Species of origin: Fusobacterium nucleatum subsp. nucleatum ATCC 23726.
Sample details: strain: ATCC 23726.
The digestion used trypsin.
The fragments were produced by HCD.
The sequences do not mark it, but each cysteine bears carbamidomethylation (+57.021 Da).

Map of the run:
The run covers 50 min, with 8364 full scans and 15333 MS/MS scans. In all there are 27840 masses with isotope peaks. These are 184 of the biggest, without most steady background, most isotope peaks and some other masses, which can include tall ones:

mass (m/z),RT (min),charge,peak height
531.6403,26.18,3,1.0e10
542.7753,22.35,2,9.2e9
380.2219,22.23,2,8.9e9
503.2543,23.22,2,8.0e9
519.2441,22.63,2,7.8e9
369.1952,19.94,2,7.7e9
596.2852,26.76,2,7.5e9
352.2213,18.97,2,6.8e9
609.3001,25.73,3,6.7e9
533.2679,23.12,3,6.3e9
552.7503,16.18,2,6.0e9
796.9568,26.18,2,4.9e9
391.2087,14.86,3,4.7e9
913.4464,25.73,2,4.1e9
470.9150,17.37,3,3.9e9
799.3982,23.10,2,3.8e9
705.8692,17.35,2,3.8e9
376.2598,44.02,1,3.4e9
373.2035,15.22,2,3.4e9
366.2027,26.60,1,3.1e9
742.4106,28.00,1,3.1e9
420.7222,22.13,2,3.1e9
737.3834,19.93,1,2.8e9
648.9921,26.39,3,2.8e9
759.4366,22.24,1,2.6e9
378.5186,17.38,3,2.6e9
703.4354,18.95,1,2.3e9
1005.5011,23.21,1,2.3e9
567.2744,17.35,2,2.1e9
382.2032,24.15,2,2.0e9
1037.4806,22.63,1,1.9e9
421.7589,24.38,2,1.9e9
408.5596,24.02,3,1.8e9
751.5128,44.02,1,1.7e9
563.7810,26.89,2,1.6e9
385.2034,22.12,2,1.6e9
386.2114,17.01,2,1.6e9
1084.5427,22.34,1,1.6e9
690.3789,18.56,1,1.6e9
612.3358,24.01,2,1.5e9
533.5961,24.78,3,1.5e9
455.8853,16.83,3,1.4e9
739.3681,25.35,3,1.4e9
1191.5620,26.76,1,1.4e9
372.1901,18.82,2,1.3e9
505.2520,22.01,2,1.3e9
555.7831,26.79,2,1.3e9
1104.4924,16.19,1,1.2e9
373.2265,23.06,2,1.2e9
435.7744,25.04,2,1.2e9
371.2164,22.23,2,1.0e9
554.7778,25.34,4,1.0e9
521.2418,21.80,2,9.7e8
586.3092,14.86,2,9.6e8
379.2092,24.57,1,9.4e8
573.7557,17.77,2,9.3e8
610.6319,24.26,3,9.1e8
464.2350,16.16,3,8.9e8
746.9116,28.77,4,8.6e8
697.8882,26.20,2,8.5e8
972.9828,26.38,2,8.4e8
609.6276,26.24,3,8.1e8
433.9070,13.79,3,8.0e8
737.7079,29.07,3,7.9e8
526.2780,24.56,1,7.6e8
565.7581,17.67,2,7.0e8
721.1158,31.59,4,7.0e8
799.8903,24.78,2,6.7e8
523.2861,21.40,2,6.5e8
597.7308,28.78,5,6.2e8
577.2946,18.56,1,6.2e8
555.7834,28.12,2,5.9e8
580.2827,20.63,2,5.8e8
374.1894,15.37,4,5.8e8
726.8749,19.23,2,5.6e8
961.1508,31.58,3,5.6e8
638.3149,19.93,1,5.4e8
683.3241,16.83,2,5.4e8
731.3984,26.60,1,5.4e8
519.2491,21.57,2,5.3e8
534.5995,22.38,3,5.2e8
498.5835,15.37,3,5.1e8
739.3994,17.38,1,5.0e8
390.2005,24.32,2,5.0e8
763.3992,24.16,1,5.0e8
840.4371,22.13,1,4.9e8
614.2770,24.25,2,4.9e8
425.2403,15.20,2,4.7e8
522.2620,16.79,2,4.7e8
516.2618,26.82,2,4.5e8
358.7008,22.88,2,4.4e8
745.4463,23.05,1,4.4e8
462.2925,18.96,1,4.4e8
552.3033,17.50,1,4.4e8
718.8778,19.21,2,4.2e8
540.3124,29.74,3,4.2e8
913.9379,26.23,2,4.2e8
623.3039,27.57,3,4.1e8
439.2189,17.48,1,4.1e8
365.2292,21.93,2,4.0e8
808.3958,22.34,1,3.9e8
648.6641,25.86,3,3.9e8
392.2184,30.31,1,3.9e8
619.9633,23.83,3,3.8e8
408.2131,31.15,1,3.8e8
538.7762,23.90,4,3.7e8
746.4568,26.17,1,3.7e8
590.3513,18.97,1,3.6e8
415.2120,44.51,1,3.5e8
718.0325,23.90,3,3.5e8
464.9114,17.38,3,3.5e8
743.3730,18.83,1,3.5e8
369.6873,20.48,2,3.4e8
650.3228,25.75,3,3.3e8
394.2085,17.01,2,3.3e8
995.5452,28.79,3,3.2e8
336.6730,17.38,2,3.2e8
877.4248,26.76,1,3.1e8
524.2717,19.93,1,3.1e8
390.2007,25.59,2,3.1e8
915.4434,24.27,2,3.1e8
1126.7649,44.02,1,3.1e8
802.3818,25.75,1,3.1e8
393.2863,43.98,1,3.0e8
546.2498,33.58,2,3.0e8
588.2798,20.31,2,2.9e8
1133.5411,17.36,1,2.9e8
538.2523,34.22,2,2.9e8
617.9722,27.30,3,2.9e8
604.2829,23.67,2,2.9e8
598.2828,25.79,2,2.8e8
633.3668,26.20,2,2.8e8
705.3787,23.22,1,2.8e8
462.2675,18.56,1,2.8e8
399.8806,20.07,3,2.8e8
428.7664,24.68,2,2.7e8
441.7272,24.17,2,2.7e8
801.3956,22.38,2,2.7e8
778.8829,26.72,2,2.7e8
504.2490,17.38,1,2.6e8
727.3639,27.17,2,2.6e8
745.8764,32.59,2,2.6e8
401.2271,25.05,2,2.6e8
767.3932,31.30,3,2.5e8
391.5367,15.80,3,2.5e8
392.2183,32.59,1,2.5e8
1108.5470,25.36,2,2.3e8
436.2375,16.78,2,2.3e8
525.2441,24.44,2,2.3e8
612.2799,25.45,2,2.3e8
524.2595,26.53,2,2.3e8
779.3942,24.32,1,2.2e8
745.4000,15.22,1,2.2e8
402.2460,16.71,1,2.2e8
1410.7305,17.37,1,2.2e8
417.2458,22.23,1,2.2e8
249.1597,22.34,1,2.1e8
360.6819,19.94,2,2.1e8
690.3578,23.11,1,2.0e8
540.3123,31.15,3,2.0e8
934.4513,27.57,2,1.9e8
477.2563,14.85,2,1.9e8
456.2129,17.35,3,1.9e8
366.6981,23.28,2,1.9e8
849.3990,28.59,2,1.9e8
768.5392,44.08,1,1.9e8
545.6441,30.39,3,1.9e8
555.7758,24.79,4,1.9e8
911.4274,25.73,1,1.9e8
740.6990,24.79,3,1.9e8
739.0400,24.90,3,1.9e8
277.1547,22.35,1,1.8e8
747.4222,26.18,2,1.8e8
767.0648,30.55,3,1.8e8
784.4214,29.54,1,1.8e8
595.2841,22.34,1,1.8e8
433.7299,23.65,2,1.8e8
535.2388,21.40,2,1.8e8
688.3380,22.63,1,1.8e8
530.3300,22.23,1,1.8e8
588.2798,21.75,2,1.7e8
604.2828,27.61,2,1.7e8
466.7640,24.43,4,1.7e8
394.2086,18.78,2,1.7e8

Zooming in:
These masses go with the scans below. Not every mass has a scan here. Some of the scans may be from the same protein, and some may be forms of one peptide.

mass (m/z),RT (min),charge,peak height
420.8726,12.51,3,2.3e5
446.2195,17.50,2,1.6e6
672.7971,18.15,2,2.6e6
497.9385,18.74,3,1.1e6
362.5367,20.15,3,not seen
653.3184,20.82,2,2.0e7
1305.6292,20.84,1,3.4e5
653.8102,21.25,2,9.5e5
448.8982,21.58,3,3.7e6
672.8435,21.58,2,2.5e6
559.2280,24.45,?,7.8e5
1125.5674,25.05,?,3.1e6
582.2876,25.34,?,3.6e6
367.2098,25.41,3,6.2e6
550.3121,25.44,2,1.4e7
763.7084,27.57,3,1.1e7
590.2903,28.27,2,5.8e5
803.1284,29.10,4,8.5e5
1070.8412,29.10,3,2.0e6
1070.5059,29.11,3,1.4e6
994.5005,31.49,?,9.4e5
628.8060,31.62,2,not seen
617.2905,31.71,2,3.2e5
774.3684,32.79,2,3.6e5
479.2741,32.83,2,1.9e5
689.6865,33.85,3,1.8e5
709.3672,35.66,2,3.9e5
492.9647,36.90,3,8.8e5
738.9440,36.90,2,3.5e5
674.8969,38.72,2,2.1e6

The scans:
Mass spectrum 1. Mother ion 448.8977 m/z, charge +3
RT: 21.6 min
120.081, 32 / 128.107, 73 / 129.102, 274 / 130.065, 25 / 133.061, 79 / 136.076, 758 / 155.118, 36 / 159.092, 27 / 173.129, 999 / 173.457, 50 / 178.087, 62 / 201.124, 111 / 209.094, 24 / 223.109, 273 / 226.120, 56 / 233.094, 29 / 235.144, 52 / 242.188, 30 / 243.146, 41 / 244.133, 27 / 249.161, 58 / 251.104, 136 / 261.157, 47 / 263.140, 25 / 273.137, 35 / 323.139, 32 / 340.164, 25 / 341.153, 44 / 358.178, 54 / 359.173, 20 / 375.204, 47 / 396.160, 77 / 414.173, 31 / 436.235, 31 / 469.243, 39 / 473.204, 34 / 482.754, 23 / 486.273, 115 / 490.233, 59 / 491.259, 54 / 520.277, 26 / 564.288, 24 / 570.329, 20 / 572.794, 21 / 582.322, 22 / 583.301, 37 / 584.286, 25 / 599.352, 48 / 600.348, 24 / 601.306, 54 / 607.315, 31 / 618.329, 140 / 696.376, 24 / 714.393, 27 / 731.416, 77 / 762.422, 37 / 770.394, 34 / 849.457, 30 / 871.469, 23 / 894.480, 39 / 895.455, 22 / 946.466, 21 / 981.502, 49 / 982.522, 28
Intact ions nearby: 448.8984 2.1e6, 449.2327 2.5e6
Identified fragments: 133.061 y1 +N, 261.157 y2 +K, 375.204 y3 +N, 490.233 y4 +D, 618.329 y5 +K, 731.416 y6 +I, 894.480 y7 +Y, 981.502 y8 +S, 491.259 y8 2+, 572.794 y9 2+ +Y, 201.124 b2 +TV, 244.133 y2-NH3, 358.178 y3-NH3, 473.204 y4-NH3, 601.306 y5-NH3, 714.393 y6-NH3, 173.129 a2, 223.109 internal-YS-CO, 233.094 internal-YS-H2O, 242.188 internal-IK, 251.104 internal-YS, 263.140 internal-VY, 396.160 internal-YSY-H2O, 414.173 internal-YSY, 486.273 internal-KDNK, 136.076 Y immonium
Suggested sequence: TVYSYIKDNKN
How sure: 0.99

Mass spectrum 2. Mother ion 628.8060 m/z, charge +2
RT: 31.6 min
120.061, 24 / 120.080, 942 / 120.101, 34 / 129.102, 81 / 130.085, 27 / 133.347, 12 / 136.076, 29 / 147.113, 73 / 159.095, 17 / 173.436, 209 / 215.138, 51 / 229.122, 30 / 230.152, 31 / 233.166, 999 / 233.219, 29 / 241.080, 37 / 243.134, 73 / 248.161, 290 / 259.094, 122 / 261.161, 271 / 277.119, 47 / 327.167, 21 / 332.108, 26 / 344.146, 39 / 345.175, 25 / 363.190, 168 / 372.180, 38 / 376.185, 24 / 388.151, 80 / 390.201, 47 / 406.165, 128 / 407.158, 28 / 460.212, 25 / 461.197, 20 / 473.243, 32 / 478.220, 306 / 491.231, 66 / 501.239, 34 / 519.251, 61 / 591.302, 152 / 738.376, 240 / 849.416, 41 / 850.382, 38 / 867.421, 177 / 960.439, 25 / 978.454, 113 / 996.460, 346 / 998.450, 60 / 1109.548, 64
Identified fragments: 147.113 y1 +K, 248.161 y2 +T, 363.190 y3 +D, 478.220 y4 +D, 591.302 y5 +I, 738.376 y6 +F, 867.421 y7 +E, 996.460 y8 +E, 1109.548 y9 +L, 261.161 b2 +FL, 390.201 b3 +E, 519.251 b4 +E, 129.102 y1-H2O, 130.085 y1-NH3, 230.152 y2-H2O, 345.175 y3-H2O, 460.212 y4-H2O, 461.197 y4-NH3, 849.416 y7-H2O, 850.382 y7-NH3, 978.454 y8-H2O, 501.239 b4-H2O, 233.166 a2, 229.122 internal-ID, 243.134 internal-LE, 259.094 internal-EE, 277.119 internal-EF, 344.146 internal-IDD, 372.180 internal-LEE, 388.151 internal-EEF-H2O, 406.165 internal-EEF, 120.080 F immonium
Suggested sequence: FLEEFIDDTK
How sure: 0.99

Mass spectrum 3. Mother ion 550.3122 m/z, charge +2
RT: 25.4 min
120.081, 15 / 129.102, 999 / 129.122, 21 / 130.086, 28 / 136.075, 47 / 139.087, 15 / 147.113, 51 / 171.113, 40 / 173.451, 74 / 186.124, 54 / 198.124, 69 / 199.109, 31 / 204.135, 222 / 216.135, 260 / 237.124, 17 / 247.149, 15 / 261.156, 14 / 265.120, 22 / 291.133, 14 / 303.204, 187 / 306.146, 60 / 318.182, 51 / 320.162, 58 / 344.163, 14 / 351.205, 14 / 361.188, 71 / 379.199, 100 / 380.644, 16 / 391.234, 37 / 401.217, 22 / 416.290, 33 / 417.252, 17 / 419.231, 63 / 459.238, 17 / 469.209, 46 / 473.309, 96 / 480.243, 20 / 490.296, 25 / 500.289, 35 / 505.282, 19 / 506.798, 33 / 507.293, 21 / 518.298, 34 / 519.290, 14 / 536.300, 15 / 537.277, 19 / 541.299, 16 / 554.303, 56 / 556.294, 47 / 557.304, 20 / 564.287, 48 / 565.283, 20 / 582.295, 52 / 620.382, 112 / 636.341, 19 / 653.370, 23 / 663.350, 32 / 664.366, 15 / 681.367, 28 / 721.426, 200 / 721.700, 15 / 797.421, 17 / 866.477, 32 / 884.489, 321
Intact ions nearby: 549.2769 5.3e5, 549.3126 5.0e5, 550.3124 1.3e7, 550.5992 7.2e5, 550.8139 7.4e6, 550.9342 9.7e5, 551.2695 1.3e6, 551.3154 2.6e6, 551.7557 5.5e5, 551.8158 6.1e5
Identified fragments: 147.113 y1 +K, 204.135 y2 +G, 303.204 y3 +V, 416.290 y4 +L, 473.309 y5 +G, 620.382 y6 +F, 721.426 y7 +T, 884.489 y8 +Y, 506.798 y9 2+ +K, 216.135 b2 +SK, 379.199 b3 +Y, 480.243 b4 +T, 797.421 b7 +FGL, 129.102 y1-H2O, 130.086 y1-NH3, 186.124 y2-H2O, 866.477 y8-H2O, 198.124 b2-H2O, 199.109 b2-NH3, 361.188 b3-H2O, 351.205 a3, 171.113 internal-GL, 237.124 internal-YT-CO, 265.120 internal-YT, 306.146 internal-TFG, 318.182 internal-FGL, 417.252 internal-FGLV, 419.231 internal-TFGL, 469.209 internal-YTFG, 120.081 F immonium, 136.075 Y immonium
Suggested sequence: SKYTFGLVGK
How sure: 0.99

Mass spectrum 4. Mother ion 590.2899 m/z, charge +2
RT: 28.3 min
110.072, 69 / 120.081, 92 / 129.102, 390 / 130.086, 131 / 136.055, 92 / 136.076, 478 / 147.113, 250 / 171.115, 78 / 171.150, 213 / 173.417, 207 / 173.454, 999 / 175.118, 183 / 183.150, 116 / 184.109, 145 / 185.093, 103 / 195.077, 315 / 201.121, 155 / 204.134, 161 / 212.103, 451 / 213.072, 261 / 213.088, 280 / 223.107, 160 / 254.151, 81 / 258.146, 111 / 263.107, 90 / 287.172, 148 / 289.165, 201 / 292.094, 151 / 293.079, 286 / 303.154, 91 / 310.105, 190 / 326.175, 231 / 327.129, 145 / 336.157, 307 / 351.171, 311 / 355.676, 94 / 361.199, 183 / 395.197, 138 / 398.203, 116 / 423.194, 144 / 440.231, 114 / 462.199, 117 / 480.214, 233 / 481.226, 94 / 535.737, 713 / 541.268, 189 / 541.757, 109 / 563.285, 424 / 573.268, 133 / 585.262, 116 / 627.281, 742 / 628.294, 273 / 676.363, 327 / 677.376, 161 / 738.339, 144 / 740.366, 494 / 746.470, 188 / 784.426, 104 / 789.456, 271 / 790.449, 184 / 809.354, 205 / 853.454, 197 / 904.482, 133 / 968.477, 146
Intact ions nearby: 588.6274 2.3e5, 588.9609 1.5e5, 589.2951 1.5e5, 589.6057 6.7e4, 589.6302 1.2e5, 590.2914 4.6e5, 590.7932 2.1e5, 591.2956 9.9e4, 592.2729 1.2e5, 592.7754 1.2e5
Identified fragments: 147.113 y1 +K, 204.134 y2 +G, 351.171 y3 +M(+15.99), 480.214 y4 +E, 627.281 y5 +F, 740.366 y6 +L, 853.454 y7 +I, 968.477 y8 +D, 212.103 b2 +NP, 327.129 b3 +D, 129.102 y1-H2O, 130.086 y1-NH3, 287.172 y3-CH4SO, 462.199 y4-H2O, 563.285 y5-CH4SO, 676.363 y6-CH4SO, 789.456 y7-CH4SO, 904.482 y8-CH4SO, 195.077 b2-NH3, 310.105 b3-NH3, 184.109 a2, 120.081 F immonium
Suggested sequence: NPDILFEM(+15.99)GK
How sure: 0.99

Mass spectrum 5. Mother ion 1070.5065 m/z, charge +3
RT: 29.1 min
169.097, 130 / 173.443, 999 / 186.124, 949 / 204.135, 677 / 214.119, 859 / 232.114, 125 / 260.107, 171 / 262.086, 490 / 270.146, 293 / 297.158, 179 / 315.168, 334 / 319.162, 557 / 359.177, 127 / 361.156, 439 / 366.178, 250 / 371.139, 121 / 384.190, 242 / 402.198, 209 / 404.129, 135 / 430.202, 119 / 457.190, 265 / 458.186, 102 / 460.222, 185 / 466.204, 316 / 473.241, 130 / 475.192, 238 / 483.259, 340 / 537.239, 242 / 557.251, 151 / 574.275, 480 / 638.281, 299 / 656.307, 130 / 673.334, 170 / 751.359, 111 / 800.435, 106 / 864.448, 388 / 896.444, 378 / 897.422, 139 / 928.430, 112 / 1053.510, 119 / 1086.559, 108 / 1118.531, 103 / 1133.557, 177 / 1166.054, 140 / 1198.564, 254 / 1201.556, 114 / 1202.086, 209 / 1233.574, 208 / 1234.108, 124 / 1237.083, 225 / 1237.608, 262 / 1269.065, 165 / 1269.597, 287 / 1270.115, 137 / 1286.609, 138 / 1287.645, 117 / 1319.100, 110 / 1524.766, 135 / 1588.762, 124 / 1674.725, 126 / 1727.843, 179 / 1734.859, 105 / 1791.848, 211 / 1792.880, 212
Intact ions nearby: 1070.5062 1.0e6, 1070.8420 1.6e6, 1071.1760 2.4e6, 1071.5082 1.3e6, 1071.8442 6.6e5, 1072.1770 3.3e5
Identified fragments: 204.135 y2 +GK, 319.162 y3 +N(+0.98), 466.204 y4 +M(+15.99), 537.239 y5 +A, 638.281 y6 +T, 751.359 y7 +L, 864.448 y8 +I, 1133.557 y11 +PGD, 1734.859 y16, 1791.848 y17 +G, 896.444 y17 2+, 1053.510 y20 2+ +NSI, 1233.574 y23 2+ +ACE, 214.119 b2 +NV, 315.168 b3 +T, 475.192 b4 +C, 574.275 b5 +V, 673.334 b6 +V, 1286.609 b24 2+, 402.198 y4-CH4SO, 297.158 b3-H2O, 457.190 b4-H2O, 656.307 b6-NH3, 186.124 a2, 232.114 internal-CV-CO, 260.107 internal-CV, 262.086 internal-TC, 359.177 internal-CVV, 361.156 internal-VTC, 460.222 internal-VTCV
Suggested sequence: NVTCVVAACENSIGPNAYRPGDILTAM(+15.99)N(+0.98)GK
How sure: 0.99

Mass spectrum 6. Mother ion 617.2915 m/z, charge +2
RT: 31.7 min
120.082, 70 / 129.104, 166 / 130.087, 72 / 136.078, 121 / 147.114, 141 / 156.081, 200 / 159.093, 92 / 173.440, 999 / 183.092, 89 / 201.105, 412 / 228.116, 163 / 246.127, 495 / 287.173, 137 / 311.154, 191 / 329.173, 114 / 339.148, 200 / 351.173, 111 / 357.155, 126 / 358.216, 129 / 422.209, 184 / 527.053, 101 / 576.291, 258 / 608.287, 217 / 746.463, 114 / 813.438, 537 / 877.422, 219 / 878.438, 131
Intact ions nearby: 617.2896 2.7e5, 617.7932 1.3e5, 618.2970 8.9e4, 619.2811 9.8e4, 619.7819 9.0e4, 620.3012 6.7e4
Identified fragments: none
Suggested sequence: not identified

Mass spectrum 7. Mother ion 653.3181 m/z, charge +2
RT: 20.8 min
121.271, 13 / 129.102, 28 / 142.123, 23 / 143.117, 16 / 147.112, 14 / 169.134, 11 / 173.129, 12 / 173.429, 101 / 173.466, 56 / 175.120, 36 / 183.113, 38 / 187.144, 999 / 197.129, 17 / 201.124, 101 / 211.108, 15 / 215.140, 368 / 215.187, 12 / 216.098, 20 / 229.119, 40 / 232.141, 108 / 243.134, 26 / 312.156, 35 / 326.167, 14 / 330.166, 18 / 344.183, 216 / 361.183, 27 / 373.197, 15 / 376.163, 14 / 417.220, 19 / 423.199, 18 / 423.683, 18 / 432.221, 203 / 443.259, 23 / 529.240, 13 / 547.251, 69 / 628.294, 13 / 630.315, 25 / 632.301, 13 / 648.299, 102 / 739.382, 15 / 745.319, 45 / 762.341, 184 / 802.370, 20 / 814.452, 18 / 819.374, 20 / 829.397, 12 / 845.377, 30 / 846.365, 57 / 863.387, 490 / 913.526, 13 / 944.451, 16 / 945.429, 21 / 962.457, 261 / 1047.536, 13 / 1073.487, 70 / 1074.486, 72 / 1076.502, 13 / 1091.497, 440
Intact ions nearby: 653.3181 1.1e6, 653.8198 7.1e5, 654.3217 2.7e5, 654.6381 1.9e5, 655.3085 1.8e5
Identified fragments: 175.120 y1 +R, 232.141 y2 +G, 361.183 y3 +E, 432.221 y4 +A, 547.251 y5 +D, 648.299 y6 +T, 762.341 y7 +N, 863.387 y8 +T, 962.457 y9 +V, 1091.497 y10 +E, 215.140 b2 +TI, 344.183 b3 +E, 443.259 b4 +V, 1074.486 b10, 529.240 y5-H2O, 745.319 y7-NH3, 845.377 y8-H2O, 846.365 y8-NH3, 423.199 y8-H2O 2+, 423.683 y8-NH3 2+, 944.451 y9-H2O, 945.429 y9-NH3, 1073.487 y10-H2O, 197.129 b2-H2O, 326.167 b3-H2O, 187.144 a2, 173.129 internal-VT-CO, 183.113 internal-VT-H2O, 201.124 internal-VT, 211.108 internal-EV-H2O, 216.098 internal-TN, 229.119 internal-EV, 243.134 internal-IE, 312.156 internal-EVT-H2O, 330.166 internal-EVT
Suggested sequence: TIEVTNTDAEGR
How sure: 0.99

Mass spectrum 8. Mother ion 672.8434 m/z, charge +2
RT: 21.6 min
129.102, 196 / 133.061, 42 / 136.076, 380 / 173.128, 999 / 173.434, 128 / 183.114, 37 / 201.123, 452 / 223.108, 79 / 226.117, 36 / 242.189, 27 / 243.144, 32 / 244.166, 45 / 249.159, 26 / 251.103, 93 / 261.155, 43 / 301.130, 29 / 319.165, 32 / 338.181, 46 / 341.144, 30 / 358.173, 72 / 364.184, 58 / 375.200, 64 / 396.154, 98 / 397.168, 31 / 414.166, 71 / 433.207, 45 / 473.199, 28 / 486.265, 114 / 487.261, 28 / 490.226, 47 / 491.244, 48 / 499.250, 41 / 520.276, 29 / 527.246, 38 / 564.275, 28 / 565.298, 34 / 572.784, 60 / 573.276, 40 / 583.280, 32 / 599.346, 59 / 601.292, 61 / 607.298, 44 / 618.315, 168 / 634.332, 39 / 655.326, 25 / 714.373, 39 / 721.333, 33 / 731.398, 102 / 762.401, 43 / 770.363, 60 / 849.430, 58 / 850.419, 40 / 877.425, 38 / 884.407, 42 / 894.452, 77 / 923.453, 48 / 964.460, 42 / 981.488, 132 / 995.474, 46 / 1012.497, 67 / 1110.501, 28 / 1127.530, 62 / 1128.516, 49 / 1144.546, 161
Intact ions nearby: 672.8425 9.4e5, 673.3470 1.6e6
The same neutral mass as scan 1, in a different charge state and at about the same time. Recurring here: that scan's y1, y2, y3, y4, y5, y6, y8 and y9 2+.
Identified fragments: 133.061 y1 +N, 261.155 y2 +K, 375.200 y3 +N, 490.226 y4 +D, 618.315 y5 +K, 731.398 y6 +I, 894.452 y7 +Y, 981.488 y8 +S, 491.244 y8 2+, 1144.546 y9 +Y, 572.784 y9 2+, 201.123 b2 +TV, 364.184 b3 +Y, 243.144 y2-H2O, 358.173 y3-NH3, 473.199 y4-NH3, 601.292 y5-NH3, 714.373 y6-NH3, 877.425 y7-NH3, 964.460 y8-NH3, 1127.530 y9-NH3, 564.275 y9-NH3 2+, 183.114 b2-H2O, 433.207 b4-H2O, 173.128 a2, 223.108 internal-YS-CO, 251.103 internal-YS, 396.154 internal-YSY-H2O, 414.166 internal-YSY, 486.265 internal-KDNK, 520.276 internal-YIKD, 527.246 internal-YSYI, 136.076 Y immonium
Suggested sequence: TVYSYIKDNKN
How sure: 0.99

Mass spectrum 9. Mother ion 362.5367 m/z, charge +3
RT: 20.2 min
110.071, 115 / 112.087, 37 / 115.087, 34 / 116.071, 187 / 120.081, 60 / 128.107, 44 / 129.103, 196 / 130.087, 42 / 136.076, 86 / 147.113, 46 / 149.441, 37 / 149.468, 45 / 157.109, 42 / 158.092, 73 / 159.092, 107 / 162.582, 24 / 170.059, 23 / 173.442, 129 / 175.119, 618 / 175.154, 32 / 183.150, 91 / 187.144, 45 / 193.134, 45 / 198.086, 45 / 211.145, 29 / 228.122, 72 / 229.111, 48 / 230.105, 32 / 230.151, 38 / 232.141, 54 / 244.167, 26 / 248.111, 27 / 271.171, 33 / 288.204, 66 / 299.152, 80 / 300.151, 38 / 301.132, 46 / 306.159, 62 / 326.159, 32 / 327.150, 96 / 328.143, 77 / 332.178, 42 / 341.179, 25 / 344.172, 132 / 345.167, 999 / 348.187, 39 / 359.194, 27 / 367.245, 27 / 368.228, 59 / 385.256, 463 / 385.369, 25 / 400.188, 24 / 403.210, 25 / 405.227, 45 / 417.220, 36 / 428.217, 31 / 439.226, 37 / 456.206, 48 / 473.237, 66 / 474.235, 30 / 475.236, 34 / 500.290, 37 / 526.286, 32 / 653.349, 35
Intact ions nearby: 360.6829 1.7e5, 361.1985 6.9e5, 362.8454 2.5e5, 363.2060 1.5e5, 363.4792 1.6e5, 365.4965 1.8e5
Identified fragments: 175.119 y1 +R, 288.204 y2 +I, 385.256 y3 +P, 193.134 y3 2+, 500.290 y4 +D, 230.151 b2 +TK, 359.194 b3 +E, 473.237 b4 +N, 157.109 y1-H2O, 158.092 y1-NH3, 367.245 y3-H2O, 368.228 y3-NH3, 341.179 b3-H2O, 456.206 b4-NH3, 112.087 R-NH3 immonium
Suggested sequence: TKENIDPIR
How sure: 0.99

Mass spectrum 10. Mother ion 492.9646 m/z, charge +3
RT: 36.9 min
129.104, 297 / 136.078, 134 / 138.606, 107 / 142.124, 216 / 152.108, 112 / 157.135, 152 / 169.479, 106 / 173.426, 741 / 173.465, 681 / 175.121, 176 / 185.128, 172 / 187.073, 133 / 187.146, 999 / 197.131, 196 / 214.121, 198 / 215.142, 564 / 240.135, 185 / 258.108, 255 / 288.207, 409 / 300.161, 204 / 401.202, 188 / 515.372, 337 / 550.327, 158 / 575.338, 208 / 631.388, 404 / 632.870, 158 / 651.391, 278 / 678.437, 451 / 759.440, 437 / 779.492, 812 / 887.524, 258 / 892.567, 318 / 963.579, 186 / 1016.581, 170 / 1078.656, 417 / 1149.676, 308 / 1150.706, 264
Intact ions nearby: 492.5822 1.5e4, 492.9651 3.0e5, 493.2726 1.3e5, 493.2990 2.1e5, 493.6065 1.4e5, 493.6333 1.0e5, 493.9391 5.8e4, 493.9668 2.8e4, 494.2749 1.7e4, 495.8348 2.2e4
Identified fragments: 152.108 y2 2+ +RK, 515.372 y4 +IV, 678.437 y5 +Y, 779.492 y6 +T, 892.567 y7 +L, 1078.656 y9 +DA, 1149.676 y10 +A, 575.338 y10 2+, 215.142 b2 +LT, 129.104 y1-H2O, 197.131 b2-H2O, 187.146 a2, 300.161 internal-LAD, 136.078 Y immonium
Suggested sequence: LTLADALTYIVRK
How sure: 0.99

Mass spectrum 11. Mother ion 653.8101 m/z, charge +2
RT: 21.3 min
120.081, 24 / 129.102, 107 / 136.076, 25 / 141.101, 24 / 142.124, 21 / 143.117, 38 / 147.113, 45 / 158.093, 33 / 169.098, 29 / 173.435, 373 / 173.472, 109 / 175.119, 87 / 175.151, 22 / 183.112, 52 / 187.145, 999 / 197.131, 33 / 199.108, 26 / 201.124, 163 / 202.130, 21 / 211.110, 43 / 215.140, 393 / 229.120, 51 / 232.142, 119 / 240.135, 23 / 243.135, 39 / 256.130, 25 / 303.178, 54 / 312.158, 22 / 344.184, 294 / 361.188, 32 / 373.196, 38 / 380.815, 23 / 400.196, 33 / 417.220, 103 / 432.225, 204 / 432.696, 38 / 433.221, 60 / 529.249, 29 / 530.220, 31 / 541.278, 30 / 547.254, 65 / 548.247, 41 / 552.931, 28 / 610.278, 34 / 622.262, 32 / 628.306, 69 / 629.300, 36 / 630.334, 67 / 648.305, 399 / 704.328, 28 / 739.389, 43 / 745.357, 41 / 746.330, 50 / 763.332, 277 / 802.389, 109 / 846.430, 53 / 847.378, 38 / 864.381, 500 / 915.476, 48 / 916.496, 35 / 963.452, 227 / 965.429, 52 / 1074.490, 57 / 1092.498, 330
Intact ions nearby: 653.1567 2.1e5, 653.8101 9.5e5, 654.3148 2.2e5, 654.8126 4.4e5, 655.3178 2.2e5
Against scan 7, this peptide measures about 0.98 Da heavier. The peaks in common include that scan's b2, b3, y1, y2, y3, y4, y5 and y6. Moved by the same mass: scan 7's y7 to 763.332, y8 to 864.381, y9 to 963.452, y10 to 1092.498.
Identified fragments: 175.119 y1 +R, 232.142 y2 +G, 361.188 y3 +E, 432.225 y4 +A, 547.254 y5 +D, 648.305 y6 +T, 763.332 y7 +N(+0.98), 864.381 y8 +T, 432.696 y8 2+, 963.452 y9 +V, 1092.498 y10 +E, 215.140 b2 +TI, 344.184 b3 +E, 158.093 y1-NH3, 529.249 y5-H2O, 1074.490 y10-H2O, 197.131 b2-H2O, 187.145 a2, 201.124 internal-VT, 211.110 internal-EV-H2O, 229.120 internal-EV, 202.130 internal-VT isotope
Suggested sequence: TIEVTN(+0.98)TDAEGR
How sure: 0.99

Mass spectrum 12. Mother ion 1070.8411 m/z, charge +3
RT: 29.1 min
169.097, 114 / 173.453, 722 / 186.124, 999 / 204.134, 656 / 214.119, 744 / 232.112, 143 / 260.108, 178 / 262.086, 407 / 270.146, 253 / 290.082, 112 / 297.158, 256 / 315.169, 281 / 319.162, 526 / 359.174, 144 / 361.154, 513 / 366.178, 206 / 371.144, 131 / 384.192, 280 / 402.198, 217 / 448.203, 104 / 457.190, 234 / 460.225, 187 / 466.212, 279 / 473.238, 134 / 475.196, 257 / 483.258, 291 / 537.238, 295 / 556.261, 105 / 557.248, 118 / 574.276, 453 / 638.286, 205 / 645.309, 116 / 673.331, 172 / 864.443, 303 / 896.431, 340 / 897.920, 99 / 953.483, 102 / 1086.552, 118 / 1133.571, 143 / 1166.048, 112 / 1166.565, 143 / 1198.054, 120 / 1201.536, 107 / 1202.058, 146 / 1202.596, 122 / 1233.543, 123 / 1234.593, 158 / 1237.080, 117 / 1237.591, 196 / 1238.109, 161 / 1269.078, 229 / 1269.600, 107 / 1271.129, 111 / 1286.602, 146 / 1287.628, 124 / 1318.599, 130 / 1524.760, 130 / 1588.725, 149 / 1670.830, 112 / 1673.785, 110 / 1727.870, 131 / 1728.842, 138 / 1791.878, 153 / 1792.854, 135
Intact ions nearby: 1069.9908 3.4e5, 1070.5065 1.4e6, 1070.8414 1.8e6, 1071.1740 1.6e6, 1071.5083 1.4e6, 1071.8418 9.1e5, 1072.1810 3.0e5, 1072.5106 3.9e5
Identified fragments: 204.134 y2 +GK, 319.162 y3 +N(+0.98), 537.238 y5 +AM(+15.99), 638.286 y6 +T, 864.443 y8 +IL, 1133.571 y11 +PGD, 1791.878 y17, 896.431 y17 2+, 1198.054 y22 2+, 1269.078 y24 2+ +AA, 214.119 b2 +NV, 315.169 b3 +T, 475.196 b4 +C, 574.276 b5 +V, 673.331 b6 +V, 1286.602 b24 2+, 402.198 y4-CH4SO, 473.238 y5-CH4SO, 1727.870 y17-CH4SO, 1166.048 y22-CH4SO 2+, 297.158 b3-H2O, 457.190 b4-H2O, 556.261 b5-H2O, 557.248 b5-NH3, 186.124 a2, 232.112 internal-CV-CO, 260.108 internal-CV, 262.086 internal-TC, 290.082 internal-CE, 359.174 internal-CVV, 361.154 internal-VTC, 460.225 internal-VTCV
Suggested sequence: NVTCVVAACENSIGPNAYRPGDILTAM(+15.99)N(+0.98)GK as its M+1 isotope
How sure: 0.75
Lower-ranked matches: anything else (prob. 0.25)

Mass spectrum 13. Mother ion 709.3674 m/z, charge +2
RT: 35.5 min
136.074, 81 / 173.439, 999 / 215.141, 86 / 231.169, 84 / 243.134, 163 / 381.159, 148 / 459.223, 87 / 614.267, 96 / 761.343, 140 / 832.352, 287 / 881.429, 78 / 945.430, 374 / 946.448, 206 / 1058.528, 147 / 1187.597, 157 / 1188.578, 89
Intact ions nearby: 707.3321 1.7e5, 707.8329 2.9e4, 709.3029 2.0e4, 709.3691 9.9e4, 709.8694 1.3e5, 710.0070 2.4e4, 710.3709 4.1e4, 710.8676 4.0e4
Identified fragments: 231.169 y2 +LV, 614.267 b6, 381.159 b7 2+ +M(+15.99), 832.352 b8 +A, 945.430 b9 +I, 1058.528 b10 +I, 1188.578 y11-H2O, 881.429 b9-CH4SO
Suggested sequence: (+26.02)-KGDSAEM(+15.99)AIIELV
How sure: 0.70
Lower-ranked matches: anything else (prob. 0.30)

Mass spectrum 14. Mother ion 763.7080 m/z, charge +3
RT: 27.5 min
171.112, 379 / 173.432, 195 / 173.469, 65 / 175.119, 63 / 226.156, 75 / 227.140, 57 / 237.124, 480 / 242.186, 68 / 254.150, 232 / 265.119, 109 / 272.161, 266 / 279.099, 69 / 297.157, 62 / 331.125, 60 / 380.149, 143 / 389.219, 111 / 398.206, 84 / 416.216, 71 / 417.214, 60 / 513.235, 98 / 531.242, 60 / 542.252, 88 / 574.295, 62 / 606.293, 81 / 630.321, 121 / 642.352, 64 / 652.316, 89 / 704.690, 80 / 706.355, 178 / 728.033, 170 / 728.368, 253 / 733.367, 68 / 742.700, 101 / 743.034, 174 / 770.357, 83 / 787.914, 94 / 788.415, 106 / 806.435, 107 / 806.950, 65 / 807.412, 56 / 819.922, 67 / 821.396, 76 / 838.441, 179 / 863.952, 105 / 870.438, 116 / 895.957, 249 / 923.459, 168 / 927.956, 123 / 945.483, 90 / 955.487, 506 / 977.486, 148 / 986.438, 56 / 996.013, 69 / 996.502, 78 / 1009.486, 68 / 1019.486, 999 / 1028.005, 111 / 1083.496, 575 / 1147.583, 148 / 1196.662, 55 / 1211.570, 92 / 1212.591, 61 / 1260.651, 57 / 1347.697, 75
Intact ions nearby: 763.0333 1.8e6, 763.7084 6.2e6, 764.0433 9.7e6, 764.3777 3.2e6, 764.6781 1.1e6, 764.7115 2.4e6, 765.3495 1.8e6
Identified fragments: 175.119 y1 +R, 770.357 y6, 986.438 y8 +TD, 1083.496 y9 +P, 542.252 y9 2+, 1211.570 y10 +K, 606.293 y10 2+, 706.355 y12 2+ +SL, 819.922 y15 2+ +GGL, 870.438 y16 2+ +T, 927.956 y17 2+ +D, 1009.486 y18 2+ +Y, 171.112 b2 +GL, 272.161 b3 +T, 1019.486 y9-CH4SO, 1147.583 y10-CH4SO, 574.295 y10-CH4SO 2+, 1347.697 y12-CH4SO, 787.914 y15-CH4SO 2+, 838.441 y16-CH4SO 2+, 895.957 y17-CH4SO 2+, 977.486 y18-CH4SO 2+, 254.150 b3-H2O, 417.214 b4-H2O, 331.125 internal-DTGG, 380.149 internal-TYD, 788.415 y15-CH4SO 2+ isotope
Suggested sequence: GLTYDTGGLSLKPTDSM(+15.99)LTM(+15.99)R
How sure: 0.99

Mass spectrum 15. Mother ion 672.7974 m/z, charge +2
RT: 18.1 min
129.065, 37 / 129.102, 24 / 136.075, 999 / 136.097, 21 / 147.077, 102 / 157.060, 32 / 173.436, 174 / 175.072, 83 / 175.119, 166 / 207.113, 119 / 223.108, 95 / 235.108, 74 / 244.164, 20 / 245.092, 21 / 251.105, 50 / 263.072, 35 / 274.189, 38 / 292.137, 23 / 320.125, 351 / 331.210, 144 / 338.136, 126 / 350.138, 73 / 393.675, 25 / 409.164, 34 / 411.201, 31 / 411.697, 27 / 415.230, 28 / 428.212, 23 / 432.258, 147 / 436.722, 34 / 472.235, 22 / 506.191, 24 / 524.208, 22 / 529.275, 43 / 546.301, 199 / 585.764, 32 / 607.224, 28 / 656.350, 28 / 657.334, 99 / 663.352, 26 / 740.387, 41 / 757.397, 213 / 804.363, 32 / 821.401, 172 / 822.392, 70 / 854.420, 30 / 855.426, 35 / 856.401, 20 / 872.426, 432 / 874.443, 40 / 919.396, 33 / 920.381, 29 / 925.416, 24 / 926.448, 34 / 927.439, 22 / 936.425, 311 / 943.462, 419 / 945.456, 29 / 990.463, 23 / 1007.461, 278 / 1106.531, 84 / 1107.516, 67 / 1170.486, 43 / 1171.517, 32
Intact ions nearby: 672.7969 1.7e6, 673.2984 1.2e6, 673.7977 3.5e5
Identified fragments: 175.119 y1 +R, 274.189 y2 +V, 331.210 y3 +G, 432.258 y4 +T, 546.301 y5 +N, 821.401 y7 +M(+15.99)Q, 411.201 y7 2+, 936.425 y8 +D, 1007.461 y9 +A, 585.764 y10 2+ +Y, 175.072 b2 +SS, 338.136 b3 +Y, 524.208 b5 +AD, 1170.486 b11, 415.230 y4-NH3, 529.275 y5-NH3, 656.350 y6-H2O, 657.334 y6-NH3, 757.397 y7-CH4SO, 804.363 y7-NH3, 872.426 y8-CH4SO, 919.396 y8-NH3, 943.462 y9-CH4SO, 1106.531 y10-CH4SO, 157.060 b2-H2O, 320.125 b3-H2O, 506.191 b5-H2O, 147.077 a2, 207.113 internal-YA-CO, 223.108 internal-SY-CO, 235.108 internal-YA, 251.105 internal-SY, 263.072 internal-DM(+15.99), 350.138 internal-YAD, 136.075 Y immonium
Suggested sequence: SSYADM(+15.99)QNTGVR
How sure: 0.99

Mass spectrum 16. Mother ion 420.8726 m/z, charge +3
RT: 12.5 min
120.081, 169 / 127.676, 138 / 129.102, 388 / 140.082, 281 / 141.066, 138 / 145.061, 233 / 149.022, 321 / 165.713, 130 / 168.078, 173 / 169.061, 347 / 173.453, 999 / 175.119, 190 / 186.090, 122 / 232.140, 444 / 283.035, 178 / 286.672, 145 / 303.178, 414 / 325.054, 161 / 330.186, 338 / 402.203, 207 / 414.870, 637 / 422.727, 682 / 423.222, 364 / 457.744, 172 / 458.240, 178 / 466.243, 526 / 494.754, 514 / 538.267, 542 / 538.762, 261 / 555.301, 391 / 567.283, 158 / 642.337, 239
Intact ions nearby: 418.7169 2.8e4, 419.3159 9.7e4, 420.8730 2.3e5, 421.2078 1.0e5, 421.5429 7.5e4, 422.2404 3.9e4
Identified fragments: 175.119 y1 +R, 232.140 y2 +G, 286.672 y5 2+ +PSR, 330.186 y6 2+ +S, 422.727 y8 2+ +GQ, 466.243 y9 2+ +S, 494.754 y10 2+ +G, 538.267 y11 2+ +S, 186.090 b2 +QG, 458.240 y4-NH3, 555.301 y5-NH3, 642.337 y6-NH3, 168.078 b2-H2O, 169.061 b2-NH3, 414.870 p-H2O 3+, 145.061 internal-GS
Suggested sequence: QGSGSGQSPSRGR
How sure: 0.99

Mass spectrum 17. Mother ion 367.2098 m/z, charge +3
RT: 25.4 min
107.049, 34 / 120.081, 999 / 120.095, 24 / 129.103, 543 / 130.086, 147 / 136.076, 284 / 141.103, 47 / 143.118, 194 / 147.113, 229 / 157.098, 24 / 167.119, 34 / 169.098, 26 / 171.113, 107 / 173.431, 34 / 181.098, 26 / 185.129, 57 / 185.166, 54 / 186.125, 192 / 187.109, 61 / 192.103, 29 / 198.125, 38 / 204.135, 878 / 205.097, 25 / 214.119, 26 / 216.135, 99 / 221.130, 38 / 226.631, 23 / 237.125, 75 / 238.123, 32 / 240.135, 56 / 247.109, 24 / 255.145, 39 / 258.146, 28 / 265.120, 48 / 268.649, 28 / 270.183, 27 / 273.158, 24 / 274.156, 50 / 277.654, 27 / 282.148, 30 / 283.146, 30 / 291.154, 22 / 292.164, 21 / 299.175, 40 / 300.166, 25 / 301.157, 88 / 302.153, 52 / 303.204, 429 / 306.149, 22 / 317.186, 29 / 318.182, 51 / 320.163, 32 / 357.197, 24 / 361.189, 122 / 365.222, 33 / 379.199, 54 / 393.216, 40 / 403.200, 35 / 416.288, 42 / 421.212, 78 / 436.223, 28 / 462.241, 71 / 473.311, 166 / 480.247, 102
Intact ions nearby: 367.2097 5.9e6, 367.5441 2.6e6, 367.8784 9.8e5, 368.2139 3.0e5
Same neutral mass as scan 3, at another charge and at about the same time. The peaks in common include that scan's b2, b3, b4, y1, y2, y3, y4 and y5.
Identified fragments: 147.113 y1 +K, 204.135 y2 +G, 303.204 y3 +V, 416.288 y4 +L, 473.311 y5 +G, 216.135 b2 +SK, 379.199 b3 +Y, 480.247 b4 +T, 129.103 y1-H2O, 130.086 y1-NH3, 186.125 y2-H2O, 187.109 y2-NH3, 198.125 b2-H2O, 361.189 b3-H2O, 181.098 b3-H2O 2+, 462.241 b4-H2O, 143.118 internal-GL-CO, 157.098 internal-VG, 171.113 internal-GL, 205.097 internal-FG, 237.125 internal-YT-CO, 247.109 internal-YT-H2O, 265.120 internal-YT, 270.183 internal-GLV, 318.182 internal-FGL, 393.216 internal-KYT, 120.081 F immonium, 136.076 Y immonium
Suggested sequence: SKYTFGLVGK
How sure: 0.99

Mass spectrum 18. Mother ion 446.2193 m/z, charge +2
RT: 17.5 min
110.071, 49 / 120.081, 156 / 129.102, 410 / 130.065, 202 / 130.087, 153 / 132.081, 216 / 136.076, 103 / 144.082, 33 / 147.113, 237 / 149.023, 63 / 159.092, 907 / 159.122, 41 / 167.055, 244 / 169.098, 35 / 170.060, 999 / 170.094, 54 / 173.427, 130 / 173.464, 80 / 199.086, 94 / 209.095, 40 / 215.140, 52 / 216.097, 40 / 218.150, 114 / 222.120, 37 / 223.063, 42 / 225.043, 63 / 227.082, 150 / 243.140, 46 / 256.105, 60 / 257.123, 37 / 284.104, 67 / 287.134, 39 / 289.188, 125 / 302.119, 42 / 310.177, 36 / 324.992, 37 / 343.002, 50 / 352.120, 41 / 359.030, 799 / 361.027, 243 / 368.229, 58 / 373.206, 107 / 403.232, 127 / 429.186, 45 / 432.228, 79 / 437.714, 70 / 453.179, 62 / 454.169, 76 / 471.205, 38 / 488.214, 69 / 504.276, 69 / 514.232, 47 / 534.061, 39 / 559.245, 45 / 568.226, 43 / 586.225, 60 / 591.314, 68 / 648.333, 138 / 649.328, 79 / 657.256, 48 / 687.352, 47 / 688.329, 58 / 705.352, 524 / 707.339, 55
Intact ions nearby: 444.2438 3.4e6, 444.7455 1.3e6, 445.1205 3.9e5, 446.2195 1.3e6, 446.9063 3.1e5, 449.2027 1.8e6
Identified fragments: 147.113 y1 +K, 218.150 y2 +A, 289.188 y3 +A, 403.232 y4 +N, 504.276 y5 +T, 591.314 y6 +S, 648.333 y7 +G, 705.352 y8 +G, 129.102 y1-H2O, 130.087 y1-NH3, 687.352 y8-H2O, 688.329 y8-NH3, 471.205 b5-H2O, 586.225 b6-NH3, 657.256 b7-NH3, 437.714 p-NH3 2+, 257.123 internal-NAA, 287.134 internal-TNA, 159.092 W immonium
Suggested sequence: WGGSTNAAK
How sure: 0.99

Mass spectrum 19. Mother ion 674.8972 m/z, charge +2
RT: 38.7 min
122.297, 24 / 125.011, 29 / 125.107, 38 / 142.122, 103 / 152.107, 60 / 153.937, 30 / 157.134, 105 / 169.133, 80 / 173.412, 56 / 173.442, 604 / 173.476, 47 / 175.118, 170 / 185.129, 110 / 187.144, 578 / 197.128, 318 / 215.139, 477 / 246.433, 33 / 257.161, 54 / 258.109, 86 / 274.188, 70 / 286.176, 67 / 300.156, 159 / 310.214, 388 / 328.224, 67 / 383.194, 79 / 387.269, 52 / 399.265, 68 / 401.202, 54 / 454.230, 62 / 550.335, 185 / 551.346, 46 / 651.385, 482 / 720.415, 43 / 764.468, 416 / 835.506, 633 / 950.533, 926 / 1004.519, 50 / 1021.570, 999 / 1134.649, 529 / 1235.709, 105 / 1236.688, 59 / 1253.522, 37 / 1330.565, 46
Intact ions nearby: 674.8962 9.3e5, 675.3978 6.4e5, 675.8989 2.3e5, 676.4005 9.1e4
Compared with scan 10, the neutral mass is about 128.09 Da lighter. The peaks in common include scan 10's b2. Shifted by that mass: scan 10's y5 to 550.335 (y4 here), y6 to 651.385 (y5 here), y7 to 764.468 (y6 here), y10 to 1021.570 (y9 here).
Identified fragments: 175.118 y1 +R, 274.188 y2 +V, 387.269 y3 +I, 550.335 y4 +Y, 651.385 y5 +T, 764.468 y6 +L, 835.506 y7 +A, 950.533 y8 +D, 1021.570 y9 +A, 1134.649 y10 +L, 1235.709 y11 +T, 215.139 b2 +LT, 328.224 b3 +L, 399.265 b4 +A, 257.161 y2-NH3, 197.128 b2-H2O, 310.214 b3-H2O, 187.144 a2, 157.134 internal-LA-CO, 185.129 internal-LA, 258.109 internal-ADA, 286.176 internal-TLA, 300.156 internal-LAD, 401.202 internal-TLAD
Suggested sequence: LTLADALTYIVR
How sure: 0.99

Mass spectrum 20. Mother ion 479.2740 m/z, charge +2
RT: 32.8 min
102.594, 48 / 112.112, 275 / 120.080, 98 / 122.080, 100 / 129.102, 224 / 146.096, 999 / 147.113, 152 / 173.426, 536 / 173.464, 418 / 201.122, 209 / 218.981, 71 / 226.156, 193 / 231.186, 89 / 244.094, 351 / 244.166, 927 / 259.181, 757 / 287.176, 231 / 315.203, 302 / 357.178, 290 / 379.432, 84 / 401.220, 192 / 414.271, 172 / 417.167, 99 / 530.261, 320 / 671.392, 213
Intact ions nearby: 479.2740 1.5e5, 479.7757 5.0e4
Identified fragments: 147.113 y1 +K, 244.166 y2 +P, 315.203 y3 +A, 287.176 b2 +(+26.02)-IF, 401.220 b3 +N, 530.261 b4 +E, 129.102 y1-H2O, 226.156 y2-H2O, 112.112 a1, 259.181 a2, 244.094 internal-NE, 357.178 internal-NEI, 120.080 F immonium
Suggested sequence: (+26.02)-IFNEIAPK
How sure: 0.90

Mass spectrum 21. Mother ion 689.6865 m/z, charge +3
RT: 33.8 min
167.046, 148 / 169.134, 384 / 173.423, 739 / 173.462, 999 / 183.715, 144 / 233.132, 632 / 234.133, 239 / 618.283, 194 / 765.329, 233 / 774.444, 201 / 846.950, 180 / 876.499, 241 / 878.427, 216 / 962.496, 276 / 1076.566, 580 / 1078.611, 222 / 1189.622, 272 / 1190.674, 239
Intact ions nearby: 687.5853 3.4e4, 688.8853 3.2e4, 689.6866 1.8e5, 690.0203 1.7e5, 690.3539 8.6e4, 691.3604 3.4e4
Identified fragments: 774.444 y6, 1076.566 y9 +NST, 846.950 y14 2+, 765.329 b6, 233.132 a2
Suggested sequence: M(+15.99)INFENILNSTLEEQKK
How sure: 0.90

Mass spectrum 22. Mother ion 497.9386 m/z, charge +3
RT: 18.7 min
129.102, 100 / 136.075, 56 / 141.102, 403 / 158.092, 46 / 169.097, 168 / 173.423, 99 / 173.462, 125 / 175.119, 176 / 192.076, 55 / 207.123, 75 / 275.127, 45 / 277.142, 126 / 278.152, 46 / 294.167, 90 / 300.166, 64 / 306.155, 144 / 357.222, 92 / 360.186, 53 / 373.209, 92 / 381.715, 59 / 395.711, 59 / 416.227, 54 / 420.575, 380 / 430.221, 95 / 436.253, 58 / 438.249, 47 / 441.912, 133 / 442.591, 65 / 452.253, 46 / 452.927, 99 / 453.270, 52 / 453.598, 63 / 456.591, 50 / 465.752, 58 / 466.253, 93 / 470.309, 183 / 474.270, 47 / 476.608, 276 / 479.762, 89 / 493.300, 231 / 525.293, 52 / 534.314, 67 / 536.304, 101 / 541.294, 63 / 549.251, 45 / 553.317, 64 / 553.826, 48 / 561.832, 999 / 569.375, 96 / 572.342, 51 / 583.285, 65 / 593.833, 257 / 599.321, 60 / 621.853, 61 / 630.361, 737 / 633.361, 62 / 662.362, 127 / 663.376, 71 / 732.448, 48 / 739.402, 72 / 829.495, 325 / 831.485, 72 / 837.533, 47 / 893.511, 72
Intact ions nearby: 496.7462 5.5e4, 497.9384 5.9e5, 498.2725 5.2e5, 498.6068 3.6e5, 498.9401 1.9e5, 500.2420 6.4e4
Identified fragments: 175.119 y1 +R, 534.314 y4 +IVM(+15.99), 893.511 y7 +PYV, 525.293 y8 2+ +R, 593.833 y9 2+ +H, 662.362 y10 2+ +H, 441.912 y10 3+, 169.097 b2 +(+26.02)-AA, 306.155 b3 +H, 599.321 b5 +HR, 300.166 b5 2+, 430.221 b7 2+ +PY, 479.762 b8 2+ +V, 536.304 b9 2+ +I, 158.092 y1-NH3, 470.309 y4-CH4SO, 732.448 y6-CH4SO, 829.495 y7-CH4SO, 493.300 y8-CH4SO 2+, 561.832 y9-CH4SO 2+, 630.361 y10-CH4SO 2+, 141.102 a2, 476.608 p-CH4SO 3+, 136.075 Y immonium
Suggested sequence: (+26.02)-AAHHRPYVIVM(+15.99)R
How sure: 0.85
Lower-ranked matches: anything else (prob. 0.15)

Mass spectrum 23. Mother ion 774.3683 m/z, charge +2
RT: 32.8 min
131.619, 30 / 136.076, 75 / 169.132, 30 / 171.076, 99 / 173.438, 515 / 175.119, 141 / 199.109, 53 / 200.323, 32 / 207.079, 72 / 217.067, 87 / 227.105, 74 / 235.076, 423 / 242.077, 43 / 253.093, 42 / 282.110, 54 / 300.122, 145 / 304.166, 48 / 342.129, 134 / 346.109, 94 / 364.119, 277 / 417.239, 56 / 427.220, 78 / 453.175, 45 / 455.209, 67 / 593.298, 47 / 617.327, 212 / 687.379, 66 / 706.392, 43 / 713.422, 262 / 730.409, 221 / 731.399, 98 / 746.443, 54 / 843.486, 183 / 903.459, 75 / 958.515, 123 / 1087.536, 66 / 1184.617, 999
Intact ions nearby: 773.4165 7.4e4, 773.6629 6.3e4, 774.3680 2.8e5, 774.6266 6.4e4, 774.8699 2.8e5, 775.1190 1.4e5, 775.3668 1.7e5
Identified fragments: 175.119 y1 +R, 304.166 y2 +E, 417.239 y3 +I, 617.327 y5 +AE, 730.409 y6 +I, 843.486 y7 +I, 958.515 y8 +D, 1184.617 y10 +PE, 235.076 b2 +M(+15.99)S, 364.119 b3 +E, 171.076 b2-CH4SO, 217.067 b2-H2O, 300.122 b3-CH4SO, 346.109 b3-H2O, 207.079 a2, 342.129 internal-PED
Suggested sequence: M(+15.99)SEPEDIIAEIER
How sure: 0.99

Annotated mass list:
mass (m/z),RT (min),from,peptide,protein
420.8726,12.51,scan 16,QGSGSGQSPSRGR,"HRNR of Homo sapiens, a contaminant"
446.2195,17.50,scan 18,WGGSTNAAK,pepA
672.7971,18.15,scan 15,SSYADM(+15.99)QNTGVR,pepA
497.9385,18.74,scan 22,(+26.02)-AAHHRPYVIVM(+15.99)R,pepA
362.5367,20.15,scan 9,TKENIDPIR,coaBC
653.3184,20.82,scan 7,TIEVTNTDAEGR,pepA
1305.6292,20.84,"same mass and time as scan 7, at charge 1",TIEVTNTDAEGR,pepA
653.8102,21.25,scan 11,TIEVTN(+0.98)TDAEGR,pepA
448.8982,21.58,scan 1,TVYSYIKDNKN,pepA
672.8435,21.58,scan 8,TVYSYIKDNKN,pepA
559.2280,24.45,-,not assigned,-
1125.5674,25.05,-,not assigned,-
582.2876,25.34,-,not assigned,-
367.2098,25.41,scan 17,SKYTFGLVGK,pepA
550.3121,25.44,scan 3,SKYTFGLVGK,pepA
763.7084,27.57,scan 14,GLTYDTGGLSLKPTDSM(+15.99)LTM(+15.99)R,pepA
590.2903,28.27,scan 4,NPDILFEM(+15.99)GK,coaBC
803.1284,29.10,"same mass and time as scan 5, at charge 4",NVTCVVAACENSIGPNAYRPGDILTAM(+15.99)N(+0.98)GK,pepA
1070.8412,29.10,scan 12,NVTCVVAACENSIGPNAYRPGDILTAM(+15.99)N(+0.98)GK as its M+1 isotope (uncertain),"pepA, if the peptide is right"
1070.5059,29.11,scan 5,NVTCVVAACENSIGPNAYRPGDILTAM(+15.99)N(+0.98)GK,pepA
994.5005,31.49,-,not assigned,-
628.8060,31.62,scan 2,FLEEFIDDTK,pepA
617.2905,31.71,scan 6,not assigned,-
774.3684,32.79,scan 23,M(+15.99)SEPEDIIAEIER,coaBC
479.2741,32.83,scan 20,(+26.02)-IFNEIAPK,rplQ
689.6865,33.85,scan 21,M(+15.99)INFENILNSTLEEQKK,pseI
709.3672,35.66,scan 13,(+26.02)-KGDSAEM(+15.99)AIIELV (uncertain),"rplQ, if the peptide is right"
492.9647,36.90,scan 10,LTLADALTYIVRK,pepA
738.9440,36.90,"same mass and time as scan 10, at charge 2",LTLADALTYIVRK,pepA
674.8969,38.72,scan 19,LTLADALTYIVR,pepA

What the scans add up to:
- Scans 1, 2, 3, 5, 7, 8, 10, 11, 14, 15, 17, 18, 19 and 22: 11 peptides of Probable cytosol aminopeptidase (pepA, Q8RHT8). These scans cover residues 217-228, 235-265, 289-343, 407-437 and 468-478 of its 478 residues. Scan 12 may belong here too.
- Scans 4, 9 and 23: 3 peptides of Coenzyme A biosynthesis bifunctional protein CoaBC (coaBC, D5RBN0). These scans cover residues 164-176, 202-210 and 309-318 of its 404 residues.